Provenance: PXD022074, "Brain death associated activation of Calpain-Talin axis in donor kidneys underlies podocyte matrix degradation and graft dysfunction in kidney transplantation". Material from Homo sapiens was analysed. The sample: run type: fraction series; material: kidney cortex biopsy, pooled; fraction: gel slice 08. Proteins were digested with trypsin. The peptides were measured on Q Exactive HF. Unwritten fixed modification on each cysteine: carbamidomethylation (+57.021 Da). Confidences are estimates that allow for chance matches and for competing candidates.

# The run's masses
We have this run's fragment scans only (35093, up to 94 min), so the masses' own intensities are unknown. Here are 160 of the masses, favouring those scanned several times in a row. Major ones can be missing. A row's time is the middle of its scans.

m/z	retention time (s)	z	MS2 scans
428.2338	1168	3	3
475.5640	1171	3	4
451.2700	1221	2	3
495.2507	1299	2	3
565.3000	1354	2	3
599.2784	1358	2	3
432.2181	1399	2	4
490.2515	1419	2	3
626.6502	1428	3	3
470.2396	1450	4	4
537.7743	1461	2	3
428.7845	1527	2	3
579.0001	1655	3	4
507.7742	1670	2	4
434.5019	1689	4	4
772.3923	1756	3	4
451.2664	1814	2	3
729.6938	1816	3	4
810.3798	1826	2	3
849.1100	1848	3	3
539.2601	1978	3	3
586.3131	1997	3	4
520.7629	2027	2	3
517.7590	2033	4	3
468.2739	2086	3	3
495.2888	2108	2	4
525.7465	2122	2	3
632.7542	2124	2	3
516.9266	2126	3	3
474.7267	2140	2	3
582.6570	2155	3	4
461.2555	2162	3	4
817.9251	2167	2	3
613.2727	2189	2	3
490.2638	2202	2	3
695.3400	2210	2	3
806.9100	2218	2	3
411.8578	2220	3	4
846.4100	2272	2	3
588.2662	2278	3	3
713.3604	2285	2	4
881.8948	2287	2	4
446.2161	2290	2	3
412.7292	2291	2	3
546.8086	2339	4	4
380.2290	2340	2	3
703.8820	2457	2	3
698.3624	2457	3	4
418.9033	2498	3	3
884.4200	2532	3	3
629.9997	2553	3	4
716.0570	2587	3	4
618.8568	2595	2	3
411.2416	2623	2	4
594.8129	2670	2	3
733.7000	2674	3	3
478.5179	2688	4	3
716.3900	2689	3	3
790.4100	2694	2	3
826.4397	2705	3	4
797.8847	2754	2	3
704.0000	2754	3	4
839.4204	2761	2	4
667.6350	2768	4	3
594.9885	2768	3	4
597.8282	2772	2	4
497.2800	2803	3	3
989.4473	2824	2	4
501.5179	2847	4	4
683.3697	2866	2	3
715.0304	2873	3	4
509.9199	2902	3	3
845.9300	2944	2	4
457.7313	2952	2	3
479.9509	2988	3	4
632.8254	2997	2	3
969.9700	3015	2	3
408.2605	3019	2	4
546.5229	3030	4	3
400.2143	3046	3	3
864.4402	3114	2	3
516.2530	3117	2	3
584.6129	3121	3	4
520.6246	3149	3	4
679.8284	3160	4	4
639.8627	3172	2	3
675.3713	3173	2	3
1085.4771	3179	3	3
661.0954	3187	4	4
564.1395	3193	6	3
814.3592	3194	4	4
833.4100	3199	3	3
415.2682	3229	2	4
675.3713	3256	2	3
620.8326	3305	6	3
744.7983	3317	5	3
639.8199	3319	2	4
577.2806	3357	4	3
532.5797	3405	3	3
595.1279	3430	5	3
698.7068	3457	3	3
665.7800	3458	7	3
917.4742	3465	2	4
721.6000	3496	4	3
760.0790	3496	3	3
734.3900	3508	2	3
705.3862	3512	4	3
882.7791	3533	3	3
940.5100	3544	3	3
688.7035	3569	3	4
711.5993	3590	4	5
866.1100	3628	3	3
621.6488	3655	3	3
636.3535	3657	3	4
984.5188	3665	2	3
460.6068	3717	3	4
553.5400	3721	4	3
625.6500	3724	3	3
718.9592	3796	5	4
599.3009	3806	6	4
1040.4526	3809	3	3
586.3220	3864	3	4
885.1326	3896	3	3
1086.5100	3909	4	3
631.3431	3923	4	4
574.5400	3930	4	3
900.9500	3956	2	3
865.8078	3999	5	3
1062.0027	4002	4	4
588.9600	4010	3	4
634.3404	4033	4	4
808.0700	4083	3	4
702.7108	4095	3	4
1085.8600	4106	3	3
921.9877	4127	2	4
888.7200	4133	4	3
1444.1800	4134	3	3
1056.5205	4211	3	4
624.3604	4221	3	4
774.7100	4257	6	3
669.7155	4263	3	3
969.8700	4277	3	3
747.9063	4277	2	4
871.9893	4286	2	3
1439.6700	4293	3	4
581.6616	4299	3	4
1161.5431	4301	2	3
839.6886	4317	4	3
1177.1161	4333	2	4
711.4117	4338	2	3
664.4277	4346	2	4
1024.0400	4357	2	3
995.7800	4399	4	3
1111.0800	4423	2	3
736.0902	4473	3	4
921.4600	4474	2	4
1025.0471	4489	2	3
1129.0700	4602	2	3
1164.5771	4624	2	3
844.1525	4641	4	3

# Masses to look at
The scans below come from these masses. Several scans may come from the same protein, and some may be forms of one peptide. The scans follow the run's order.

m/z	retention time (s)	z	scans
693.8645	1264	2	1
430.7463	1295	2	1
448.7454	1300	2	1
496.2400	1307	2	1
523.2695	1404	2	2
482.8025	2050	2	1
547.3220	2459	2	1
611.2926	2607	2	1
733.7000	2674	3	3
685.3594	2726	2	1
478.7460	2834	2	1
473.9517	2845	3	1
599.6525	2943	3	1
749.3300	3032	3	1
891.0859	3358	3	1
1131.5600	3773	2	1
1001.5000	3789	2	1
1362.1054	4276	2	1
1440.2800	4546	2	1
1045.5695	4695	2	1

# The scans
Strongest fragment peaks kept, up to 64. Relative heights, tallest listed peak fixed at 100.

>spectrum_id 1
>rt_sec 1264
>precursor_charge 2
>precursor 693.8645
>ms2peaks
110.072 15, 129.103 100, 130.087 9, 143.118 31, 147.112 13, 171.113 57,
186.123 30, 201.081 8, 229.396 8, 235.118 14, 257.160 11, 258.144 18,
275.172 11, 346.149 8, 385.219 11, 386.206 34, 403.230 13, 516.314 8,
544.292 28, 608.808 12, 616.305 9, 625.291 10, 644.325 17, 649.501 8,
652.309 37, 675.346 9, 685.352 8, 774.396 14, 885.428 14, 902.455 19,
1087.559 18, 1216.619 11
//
Ranking:
1. VAEGKQEEIQQK | 99%
Peak identities: y1-H2O+ at 129.103, y1-NH3+ at 130.087, a2+ at 143.118, y1+ at 147.112, b2+ at 171.113, int(GK) at 186.123, y2-H2O+ at 257.160, y2-NH3+ at 258.144, y2+ at 275.172, y3-H2O+ at 385.219, y3-NH3+ at 386.206, y3+ at 403.230, y4+ at 516.314, y9++ at 544.292, y10++ at 608.808, y11++ at 644.325, p-NH3++ at 685.352, y6+ at 774.396, y7-NH3+ at 885.428, y7+ at 902.455, y9+ at 1087.559, y10+ at 1216.619

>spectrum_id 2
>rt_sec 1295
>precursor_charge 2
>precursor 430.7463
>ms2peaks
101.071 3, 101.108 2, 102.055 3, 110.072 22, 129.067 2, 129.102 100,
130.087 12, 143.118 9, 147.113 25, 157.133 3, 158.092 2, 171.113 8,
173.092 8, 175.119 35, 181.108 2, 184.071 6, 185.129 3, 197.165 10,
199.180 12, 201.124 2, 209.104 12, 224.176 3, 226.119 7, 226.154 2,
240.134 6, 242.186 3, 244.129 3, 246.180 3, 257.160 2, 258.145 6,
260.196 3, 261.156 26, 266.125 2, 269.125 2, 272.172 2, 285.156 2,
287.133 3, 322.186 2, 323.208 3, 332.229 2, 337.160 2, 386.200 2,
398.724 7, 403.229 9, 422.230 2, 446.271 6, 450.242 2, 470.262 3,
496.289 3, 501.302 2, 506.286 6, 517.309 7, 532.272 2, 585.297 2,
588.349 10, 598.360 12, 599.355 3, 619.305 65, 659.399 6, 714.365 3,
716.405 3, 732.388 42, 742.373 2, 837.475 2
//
Ranking:
1. KLSEVER | 98%
Peak identities: a1+ at 101.108, immonium E at 102.055, y1-NH3+ at 158.092, y1+ at 175.119, b2-H2O+ at 224.176, b2+ at 242.186, y2-NH3+ at 287.133, y3-NH3+ at 386.200, y3+ at 403.229, p-NH3++ at 422.230, y4+ at 532.272, y5+ at 619.305, y6+ at 732.388

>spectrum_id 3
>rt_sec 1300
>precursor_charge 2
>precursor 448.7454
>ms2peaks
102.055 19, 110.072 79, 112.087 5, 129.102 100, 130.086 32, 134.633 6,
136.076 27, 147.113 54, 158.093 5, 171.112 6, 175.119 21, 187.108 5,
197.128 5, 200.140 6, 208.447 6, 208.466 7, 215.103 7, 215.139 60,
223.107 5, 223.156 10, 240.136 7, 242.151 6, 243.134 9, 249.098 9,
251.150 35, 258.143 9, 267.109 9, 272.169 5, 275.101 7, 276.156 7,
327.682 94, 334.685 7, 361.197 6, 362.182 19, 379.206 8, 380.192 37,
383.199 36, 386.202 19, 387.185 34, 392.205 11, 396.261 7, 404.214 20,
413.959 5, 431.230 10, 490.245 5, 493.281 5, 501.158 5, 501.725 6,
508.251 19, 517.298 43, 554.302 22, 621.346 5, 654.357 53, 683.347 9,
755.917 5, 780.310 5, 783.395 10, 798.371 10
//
Ranking:
1. LEHLQEK | 65%
2. IEHLQEK | 30%
The sequence fits with Ile and with Leu.
Peak identities for the first candidate: immonium E at 102.055, immonium H at 110.072, y1-H2O+ at 129.102, y1-NH3+ at 130.086, y1+ at 147.113, a2+ at 215.139, int(HL-CO) at 223.156, int(LQ) at 242.151, b2+ at 243.134, int(EH-H2O) at 249.098, int(HL) at 251.150, y2-H2O+ at 258.143, int(EH) at 267.109, y2+ at 276.156, y5++ at 327.682, b3-H2O+ at 362.182, int(HLQ) at 379.206, b3+ at 380.192, y6-H2O++ at 383.199, y3-H2O+ at 386.202, y3-NH3+ at 387.185, y6++ at 392.205, y3+ at 404.214, b4+ at 493.281, int(EHLQ) at 508.251, y4+ at 517.298, y5+ at 654.357, y6+ at 783.395

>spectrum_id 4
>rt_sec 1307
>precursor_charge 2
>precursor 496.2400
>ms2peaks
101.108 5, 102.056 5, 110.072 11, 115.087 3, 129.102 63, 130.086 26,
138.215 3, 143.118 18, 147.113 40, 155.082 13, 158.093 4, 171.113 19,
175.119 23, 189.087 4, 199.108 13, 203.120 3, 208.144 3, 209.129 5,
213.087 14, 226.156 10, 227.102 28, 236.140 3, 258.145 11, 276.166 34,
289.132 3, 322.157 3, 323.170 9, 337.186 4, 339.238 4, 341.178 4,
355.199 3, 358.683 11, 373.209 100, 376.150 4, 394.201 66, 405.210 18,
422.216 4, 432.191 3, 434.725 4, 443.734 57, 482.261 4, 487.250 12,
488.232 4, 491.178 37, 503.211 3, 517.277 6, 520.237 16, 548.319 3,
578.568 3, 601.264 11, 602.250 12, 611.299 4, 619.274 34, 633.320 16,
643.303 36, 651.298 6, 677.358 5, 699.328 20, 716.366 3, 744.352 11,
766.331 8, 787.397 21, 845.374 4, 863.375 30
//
Ranking:
1. KPDYDPEK | 99%
Peak identities: a1+ at 101.108, immonium E at 102.056, y1-H2O+ at 129.102, y1-NH3+ at 130.086, y1+ at 147.113, b2-H2O+ at 208.144, b2-NH3+ at 209.129, b2+ at 226.156, y2-H2O+ at 258.145, b3-H2O+ at 323.170, b3+ at 341.178, y3-H2O+ at 355.199, y3+ at 373.209, int(PDY) at 376.150, y7++ at 432.191, y4+ at 488.232, int(PDYD) at 491.178, b5-H2O+ at 601.264, b5-NH3+ at 602.250, b5+ at 619.274, y5+ at 651.298, y6+ at 766.331, b7+ at 845.374, y7+ at 863.375

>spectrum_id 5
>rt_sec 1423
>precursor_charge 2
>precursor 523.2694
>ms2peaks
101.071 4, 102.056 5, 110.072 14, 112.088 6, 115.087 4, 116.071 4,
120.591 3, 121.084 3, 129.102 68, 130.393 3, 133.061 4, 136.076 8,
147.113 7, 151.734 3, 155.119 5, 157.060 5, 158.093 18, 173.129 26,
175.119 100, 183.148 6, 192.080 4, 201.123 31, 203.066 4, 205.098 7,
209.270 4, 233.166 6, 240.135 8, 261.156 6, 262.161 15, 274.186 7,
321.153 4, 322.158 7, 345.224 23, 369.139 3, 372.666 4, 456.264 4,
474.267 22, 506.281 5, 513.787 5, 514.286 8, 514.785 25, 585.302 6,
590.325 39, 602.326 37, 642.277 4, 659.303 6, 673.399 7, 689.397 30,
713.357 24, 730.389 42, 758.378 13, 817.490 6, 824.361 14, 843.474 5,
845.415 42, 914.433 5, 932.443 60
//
Ranking:
1. LSDQQEAVR | 99%
Peak identities: immonium Q at 101.071, immonium E at 102.056, immonium R-NH3 at 112.088, y1-NH3+ at 158.093, a2+ at 173.129, y1+ at 175.119, b2+ at 201.123, int(SD) at 203.066, y2+ at 274.186, y3+ at 345.224, y4+ at 474.267, y5-NH3+ at 585.302, y5+ at 602.326, y6-NH3+ at 713.357, y6+ at 730.389, y7+ at 845.415, y8-H2O+ at 914.433, y8+ at 932.443

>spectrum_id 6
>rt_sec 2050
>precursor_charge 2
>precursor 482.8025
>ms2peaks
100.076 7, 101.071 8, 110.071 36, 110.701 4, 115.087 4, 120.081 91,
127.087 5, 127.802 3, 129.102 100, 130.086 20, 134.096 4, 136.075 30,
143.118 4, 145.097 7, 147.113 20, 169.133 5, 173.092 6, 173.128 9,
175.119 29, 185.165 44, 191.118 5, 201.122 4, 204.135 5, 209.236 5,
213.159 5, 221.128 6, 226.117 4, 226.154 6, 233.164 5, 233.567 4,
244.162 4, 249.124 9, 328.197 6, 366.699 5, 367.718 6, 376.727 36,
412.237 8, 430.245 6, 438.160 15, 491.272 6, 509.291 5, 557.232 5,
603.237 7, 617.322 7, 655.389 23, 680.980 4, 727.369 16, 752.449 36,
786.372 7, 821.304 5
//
Ranking:
1. VIPPKWPK | 99%
Peak identities: y1-H2O+ at 129.102, y1-NH3+ at 130.086, y1+ at 147.113, a2+ at 185.165, b2+ at 213.159, y2-H2O+ at 226.154, y2+ at 244.162, y5++ at 328.197, y6++ at 376.727, y3-H2O+ at 412.237, y3+ at 430.245, y5+ at 655.389, y6+ at 752.449

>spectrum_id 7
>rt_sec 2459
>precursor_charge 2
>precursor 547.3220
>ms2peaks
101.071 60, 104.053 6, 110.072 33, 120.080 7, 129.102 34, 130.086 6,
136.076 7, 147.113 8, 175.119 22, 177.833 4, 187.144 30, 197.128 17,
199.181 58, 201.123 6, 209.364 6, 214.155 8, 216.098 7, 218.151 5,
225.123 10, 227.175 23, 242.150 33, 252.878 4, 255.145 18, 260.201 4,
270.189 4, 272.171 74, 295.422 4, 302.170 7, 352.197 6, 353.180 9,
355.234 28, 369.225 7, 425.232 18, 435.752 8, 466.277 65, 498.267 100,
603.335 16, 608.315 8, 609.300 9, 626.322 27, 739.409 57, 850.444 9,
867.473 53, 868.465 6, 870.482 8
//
Ranking:
1. LLQLQPEPR | 99%
Peak identities: immonium Q at 101.071, y1+ at 175.119, a2+ at 199.181, int(LQ-CO) at 214.155, b2+ at 227.175, int(LQ) at 242.150, y2-NH3+ at 255.145, y2+ at 272.171, b3+ at 355.234, y7-H2O++ at 425.232, y4+ at 498.267, y5-H2O+ at 608.315, y5-NH3+ at 609.300, y5+ at 626.322, y6+ at 739.409, y7-NH3+ at 850.444, y7+ at 867.473

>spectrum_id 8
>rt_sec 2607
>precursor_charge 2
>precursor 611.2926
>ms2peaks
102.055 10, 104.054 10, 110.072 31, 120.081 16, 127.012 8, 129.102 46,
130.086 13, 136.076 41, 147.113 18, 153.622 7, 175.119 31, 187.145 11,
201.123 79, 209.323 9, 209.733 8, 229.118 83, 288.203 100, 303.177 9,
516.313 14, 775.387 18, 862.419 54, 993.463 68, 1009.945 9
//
Ranking:
1. VEMSSGDLDLR | 99%
Peak identities: immonium E at 102.055, immonium M at 104.054, y1+ at 175.119, a2+ at 201.123, b2+ at 229.118, y2+ at 288.203, y4+ at 516.313, y7+ at 775.387, y8+ at 862.419, y9+ at 993.463

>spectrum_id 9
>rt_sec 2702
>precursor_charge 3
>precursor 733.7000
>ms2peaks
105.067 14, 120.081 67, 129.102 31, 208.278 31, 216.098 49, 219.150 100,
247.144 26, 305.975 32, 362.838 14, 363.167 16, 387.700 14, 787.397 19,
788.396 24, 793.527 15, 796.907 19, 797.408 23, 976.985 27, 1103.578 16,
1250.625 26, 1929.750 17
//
Ranking:
1. FVMEVEVDGQKFQGAGSNKK via the M+1 peak | 30%
2. FVMEVEVDGQKFQGAGSN(deam)KK | 15%
3. FVMEVEVDGQ(deam)KFQGAGSNKK | 5%
4. FVMEVEVDGQKFQ(deam)GAGSNKK | 5%
Peak identities for the first candidate: immonium F at 120.081, y1-H2O+ at 129.102, int(AGS) at 216.098, a2+ at 219.150, b2+ at 247.144, y15-NH3++ at 788.396, y15++ at 796.907, y15++ 13C at 797.408

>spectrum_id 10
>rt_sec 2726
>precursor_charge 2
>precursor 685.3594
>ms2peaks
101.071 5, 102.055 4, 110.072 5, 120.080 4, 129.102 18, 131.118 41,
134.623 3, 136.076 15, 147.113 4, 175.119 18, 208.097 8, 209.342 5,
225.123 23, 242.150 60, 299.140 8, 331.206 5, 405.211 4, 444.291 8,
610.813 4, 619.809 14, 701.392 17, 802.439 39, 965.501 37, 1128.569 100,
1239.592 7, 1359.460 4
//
Ranking:
1. LQYYTQELGVR | 99%
Peak identities: immonium Q at 101.071, immonium E at 102.055, immonium Y at 136.076, y1+ at 175.119, b2-NH3+ at 225.123, b2+ at 242.150, y3+ at 331.206, b3+ at 405.211, y4+ at 444.291, y10-H2O++ at 619.809, y6+ at 701.392, y7+ at 802.439, y8+ at 965.501, y9+ at 1128.569, y10-NH3+ at 1239.592

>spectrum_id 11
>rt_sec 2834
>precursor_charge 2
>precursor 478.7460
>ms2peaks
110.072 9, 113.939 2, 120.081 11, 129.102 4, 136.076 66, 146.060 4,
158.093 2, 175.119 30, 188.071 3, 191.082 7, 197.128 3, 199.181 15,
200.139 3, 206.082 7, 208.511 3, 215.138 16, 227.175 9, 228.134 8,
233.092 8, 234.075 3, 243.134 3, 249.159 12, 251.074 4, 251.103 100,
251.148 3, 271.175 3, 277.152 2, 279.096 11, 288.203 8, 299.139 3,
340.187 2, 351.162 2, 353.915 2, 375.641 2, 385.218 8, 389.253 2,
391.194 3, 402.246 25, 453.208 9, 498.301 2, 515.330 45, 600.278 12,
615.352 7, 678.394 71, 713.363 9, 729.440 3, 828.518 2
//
Ranking:
1. DYYINIR | 99%
Peak identities: immonium Y at 136.076, y1-NH3+ at 158.093, y1+ at 175.119, int(IN-CO) at 200.139, int(IN) at 228.134, int(YI-CO) at 249.159, a2+ at 251.103, y2-NH3+ at 271.175, int(YI) at 277.152, b2+ at 279.096, y2+ at 288.203, y3-NH3+ at 385.218, y3+ at 402.246, y4-NH3+ at 498.301, y4+ at 515.330, y5+ at 678.394

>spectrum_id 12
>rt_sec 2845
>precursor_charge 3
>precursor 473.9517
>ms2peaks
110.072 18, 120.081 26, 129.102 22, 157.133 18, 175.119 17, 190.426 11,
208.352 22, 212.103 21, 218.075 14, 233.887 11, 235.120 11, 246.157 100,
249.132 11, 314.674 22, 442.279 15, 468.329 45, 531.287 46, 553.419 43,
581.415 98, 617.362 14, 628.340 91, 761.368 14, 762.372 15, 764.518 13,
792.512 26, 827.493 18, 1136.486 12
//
Ranking:
1. VRLVLPNPGLDAR | 99%
Peak identities: b2-NH3++ at 120.081, y1+ at 175.119, int(PN) at 212.103, y2+ at 246.157, y6++ at 314.674, b4+ at 468.329, y5+ at 531.287, a5+ at 553.419, b5+ at 581.415, y6+ at 628.340, a7+ at 764.518, b7+ at 792.512

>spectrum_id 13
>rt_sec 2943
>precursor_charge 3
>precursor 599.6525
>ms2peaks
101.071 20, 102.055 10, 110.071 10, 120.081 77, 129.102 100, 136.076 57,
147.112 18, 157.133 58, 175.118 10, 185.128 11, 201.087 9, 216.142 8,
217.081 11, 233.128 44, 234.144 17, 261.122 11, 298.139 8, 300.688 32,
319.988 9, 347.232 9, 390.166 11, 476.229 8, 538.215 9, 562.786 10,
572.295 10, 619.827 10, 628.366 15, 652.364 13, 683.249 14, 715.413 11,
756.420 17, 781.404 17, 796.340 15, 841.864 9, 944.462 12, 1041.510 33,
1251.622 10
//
Ranking:
1. ALKDSLQPYEAAYLSK | 99%
Peak identities: immonium Q at 101.071, immonium E at 102.055, y1-H2O+ at 129.102, immonium Y at 136.076, y1+ at 147.112, a2+ at 157.133, b2+ at 185.128, y2+ at 234.144, y3+ at 347.232, int(PYE) at 390.166, b6+ at 628.366, y6+ at 652.364, b7+ at 756.420, y7+ at 781.404, y8+ at 944.462, y9+ at 1041.510

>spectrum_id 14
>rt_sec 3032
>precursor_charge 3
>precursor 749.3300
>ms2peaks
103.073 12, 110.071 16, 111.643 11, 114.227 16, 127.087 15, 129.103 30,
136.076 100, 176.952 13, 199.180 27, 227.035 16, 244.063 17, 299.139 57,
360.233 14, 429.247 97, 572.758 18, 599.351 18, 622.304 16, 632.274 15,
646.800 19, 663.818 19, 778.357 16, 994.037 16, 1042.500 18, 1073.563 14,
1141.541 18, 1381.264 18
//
Ranking: no peptide assigned

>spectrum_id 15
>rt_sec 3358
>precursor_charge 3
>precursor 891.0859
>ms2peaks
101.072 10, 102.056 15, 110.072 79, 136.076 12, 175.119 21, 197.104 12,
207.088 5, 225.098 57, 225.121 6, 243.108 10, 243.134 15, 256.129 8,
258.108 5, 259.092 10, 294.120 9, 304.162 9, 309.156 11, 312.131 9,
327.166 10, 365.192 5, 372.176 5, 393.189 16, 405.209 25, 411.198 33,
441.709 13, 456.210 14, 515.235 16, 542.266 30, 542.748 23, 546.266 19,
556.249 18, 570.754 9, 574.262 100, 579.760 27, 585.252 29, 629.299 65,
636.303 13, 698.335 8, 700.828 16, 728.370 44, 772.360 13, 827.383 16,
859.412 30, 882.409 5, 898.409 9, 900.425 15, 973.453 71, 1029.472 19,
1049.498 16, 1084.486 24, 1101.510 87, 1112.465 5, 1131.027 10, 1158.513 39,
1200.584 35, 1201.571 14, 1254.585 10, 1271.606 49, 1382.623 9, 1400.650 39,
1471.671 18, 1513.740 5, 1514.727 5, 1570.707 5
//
Ranking:
1. HSSVYPTQEELEAVQNMVSHTER | 99%
Peak identities: immonium Q at 101.072, immonium E at 102.056, immonium H at 110.072, immonium Y at 136.076, y1+ at 175.119, a2+ at 197.104, b2-H2O+ at 207.088, b2+ at 225.098, int(QN) at 243.108, int(EL) at 243.134, int(QE) at 258.108, int(EE) at 259.092, b3-H2O+ at 294.120, y2+ at 304.162, int(PTQ-H2O) at 309.156, b3+ at 312.131, int(PTQ) at 327.166, int(EEL) at 372.176, b4-H2O+ at 393.189, y3+ at 405.209, b4+ at 411.198, b8-H2O++ at 441.709, int(PTQE) at 456.210, b9++ at 515.235, y4+ at 542.266, y9-NH3++ at 542.748, a5+ at 546.266, b5-H2O+ at 556.249, b10-H2O++ at 570.754, b5+ at 574.262, b10++ at 579.760, int(PTQEE) at 585.252, y5+ at 629.299, b11++ at 636.303, int(PTQEEL) at 698.335, b12++ at 700.828, y6+ at 728.370, b7+ at 772.360, y7+ at 859.412, b8-H2O+ at 882.409, b16-NH3++ at 898.409, b8+ at 900.425, y8+ at 973.453, b9+ at 1029.472, y18++ at 1049.498, y9-NH3+ at 1084.486, y9+ at 1101.510, y19++ at 1131.027, b10+ at 1158.513, y10+ at 1200.584, b11+ at 1271.606, b12-H2O+ at 1382.623, b12+ at 1400.650, b13+ at 1471.671, y13+ at 1513.740

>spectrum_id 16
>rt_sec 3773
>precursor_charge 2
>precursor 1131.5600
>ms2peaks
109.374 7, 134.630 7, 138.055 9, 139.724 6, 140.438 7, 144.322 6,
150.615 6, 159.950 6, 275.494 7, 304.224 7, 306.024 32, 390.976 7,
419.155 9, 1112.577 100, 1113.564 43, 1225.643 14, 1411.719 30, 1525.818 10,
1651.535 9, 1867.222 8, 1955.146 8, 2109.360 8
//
Ranking:
1. ADCYVQLWLPTASPSPAQTR via the M+1 peak | 60%
Peak identities: y11+ at 1112.577, y12+ at 1225.643, y13+ at 1411.719

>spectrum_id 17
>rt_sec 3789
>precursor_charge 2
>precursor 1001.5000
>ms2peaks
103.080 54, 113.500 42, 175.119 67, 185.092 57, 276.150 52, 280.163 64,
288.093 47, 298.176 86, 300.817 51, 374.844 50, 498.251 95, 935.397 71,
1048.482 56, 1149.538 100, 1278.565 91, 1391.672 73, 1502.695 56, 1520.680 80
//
Ranking:
1. IPSLAELETIEQEEASSR | 90%
Peak identities: y1+ at 175.119, int(PS) at 185.092, b3-H2O+ at 280.163, b3+ at 298.176, int(PSLAE) at 498.251, y8+ at 935.397, y9+ at 1048.482, y10+ at 1149.538, y11+ at 1278.565, y12+ at 1391.672, y13-H2O+ at 1502.695, y13+ at 1520.680

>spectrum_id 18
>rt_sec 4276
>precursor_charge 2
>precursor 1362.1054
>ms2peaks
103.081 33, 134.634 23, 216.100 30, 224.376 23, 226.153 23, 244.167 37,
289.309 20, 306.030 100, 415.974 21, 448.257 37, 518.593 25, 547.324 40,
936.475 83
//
Ranking:
1. TNLSGEDFAEWCEFTPYEVGFPK | 60%
Peak identities: b2+ at 216.100, y2+ at 244.167, y4+ at 448.257, y5+ at 547.324, y8+ at 936.475

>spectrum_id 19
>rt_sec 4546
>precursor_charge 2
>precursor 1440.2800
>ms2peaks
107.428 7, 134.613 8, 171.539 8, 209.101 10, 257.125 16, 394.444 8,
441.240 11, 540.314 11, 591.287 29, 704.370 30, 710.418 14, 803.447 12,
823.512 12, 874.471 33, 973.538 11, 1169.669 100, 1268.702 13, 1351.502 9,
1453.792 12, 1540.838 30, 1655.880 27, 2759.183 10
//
Ranking:
1. ALQQVLGLSEALDSGQVPVVAVLGSGGGTR via the M+1 peak | 90%
Peak identities: int(QQ) at 257.125, b4+ at 441.240, b5+ at 540.314, y7+ at 591.287, y8+ at 704.370, b7+ at 710.418, y9+ at 803.447, b8+ at 823.512, y10+ at 874.471, y11+ at 973.538, y13+ at 1169.669, y16+ at 1453.792, y17+ at 1540.838, y18+ at 1655.880

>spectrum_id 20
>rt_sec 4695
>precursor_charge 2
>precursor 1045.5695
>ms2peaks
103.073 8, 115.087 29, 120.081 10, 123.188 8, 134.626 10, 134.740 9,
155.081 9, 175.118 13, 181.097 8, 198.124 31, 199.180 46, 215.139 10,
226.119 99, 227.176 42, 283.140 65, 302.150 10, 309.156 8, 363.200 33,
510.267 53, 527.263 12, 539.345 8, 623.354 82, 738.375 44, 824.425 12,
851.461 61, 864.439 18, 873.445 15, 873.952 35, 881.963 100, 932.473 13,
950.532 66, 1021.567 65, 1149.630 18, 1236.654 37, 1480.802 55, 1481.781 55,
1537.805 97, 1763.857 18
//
Ranking:
1. LLTPQGPFSQAVLDIFTSR | 99%
Peak identities: immonium F at 120.081, int(GP) at 155.081, y1+ at 175.118, int(PQ-CO) at 198.124, a2+ at 199.180, int(LT) at 215.139, int(PQ) at 226.119, b2+ at 227.176, int(PQG) at 283.140, int(GPF) at 302.150, y3+ at 363.200, y4+ at 510.267, int(PQGPF) at 527.263, y5+ at 623.354, y6+ at 738.375, y15-H2O++ at 824.425, y7+ at 851.461, y16-NH3++ at 873.445, y16++ at 881.963, y17++ at 932.473, y8+ at 950.532, y9+ at 1021.567, y10+ at 1149.630, y11+ at 1236.654, y13+ at 1480.802, y14+ at 1537.805

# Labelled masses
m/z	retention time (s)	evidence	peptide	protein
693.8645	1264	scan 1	VAEGKQEEIQQK	SLMAP
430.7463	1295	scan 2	KLSEVER	SLMAP
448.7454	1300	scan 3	LEHLQEK (I or L uncertain)	SLMAP (or a close relative)
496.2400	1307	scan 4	KPDYDPEK	COG5
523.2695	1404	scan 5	LSDQQEAVR	PLA2G4F
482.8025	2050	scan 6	VIPPKWPK	SLC6A19
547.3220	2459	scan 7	LLQLQPEPR	PLA2G4F
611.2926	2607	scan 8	VEMSSGDLDLR	PLA2G4F
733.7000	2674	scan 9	FVMEVEVDGQKFQGAGSNKK via the M+1 peak (only a guess)	ILF3, if the peptide is right
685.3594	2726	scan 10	LQYYTQELGVR	PLA2G4F
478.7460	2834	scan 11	DYYINIR	DHX15
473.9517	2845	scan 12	VRLVLPNPGLDAR	SLC6A19
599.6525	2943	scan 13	ALKDSLQPYEAAYLSK	COG5
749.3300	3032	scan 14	unknown	-
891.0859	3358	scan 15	HSSVYPTQEELEAVQNMVSHTER	ILF3
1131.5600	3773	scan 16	ADCYVQLWLPTASPSPAQTR via the M+1 peak (uncertain)	PLA2G4F, if the peptide is right
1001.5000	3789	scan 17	IPSLAELETIEQEEASSR	SLC6A19
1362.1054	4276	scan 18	TNLSGEDFAEWCEFTPYEVGFPK (uncertain)	PLA2G4F, if the peptide is right
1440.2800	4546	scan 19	ALQQVLGLSEALDSGQVPVVAVLGSGGGTR via the M+1 peak	PLA2G4F
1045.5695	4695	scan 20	LLTPQGPFSQAVLDIFTSR	PLA2G4F

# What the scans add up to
- Scans 1, 2 and 3: 3 peptides of Sarcolemmal membrane-associated protein (SLMAP, Q14BN4). These scans cover residues 271-277, 323-334 and 381-387 of its 828 residues. 1 of the peptides could also come from a close relative.
- Scans 4 and 13: 2 peptides of Conserved oligomeric Golgi complex subunit 5 (COG5, Q9UP83). These scans cover residues 465-488 of its 860 residues.
- Scans 5, 7, 8, 10, 19 and 20: 6 peptides of Cytosolic phospholipase A2 zeta (PLA2G4F, Q68DD2). These scans cover residues 305-315, 338-367, 439-449, 479-487, 544-552 and 611-629 of its 849 residues. Scans 16 and 18 may belong here too.
- Scans 6, 12 and 17: 3 peptides of Sodium-dependent neutral amino acid transporter B(0)AT1 (SLC6A19, Q695T7). These scans cover residues 2-32 and 448-455 of its 634 residues.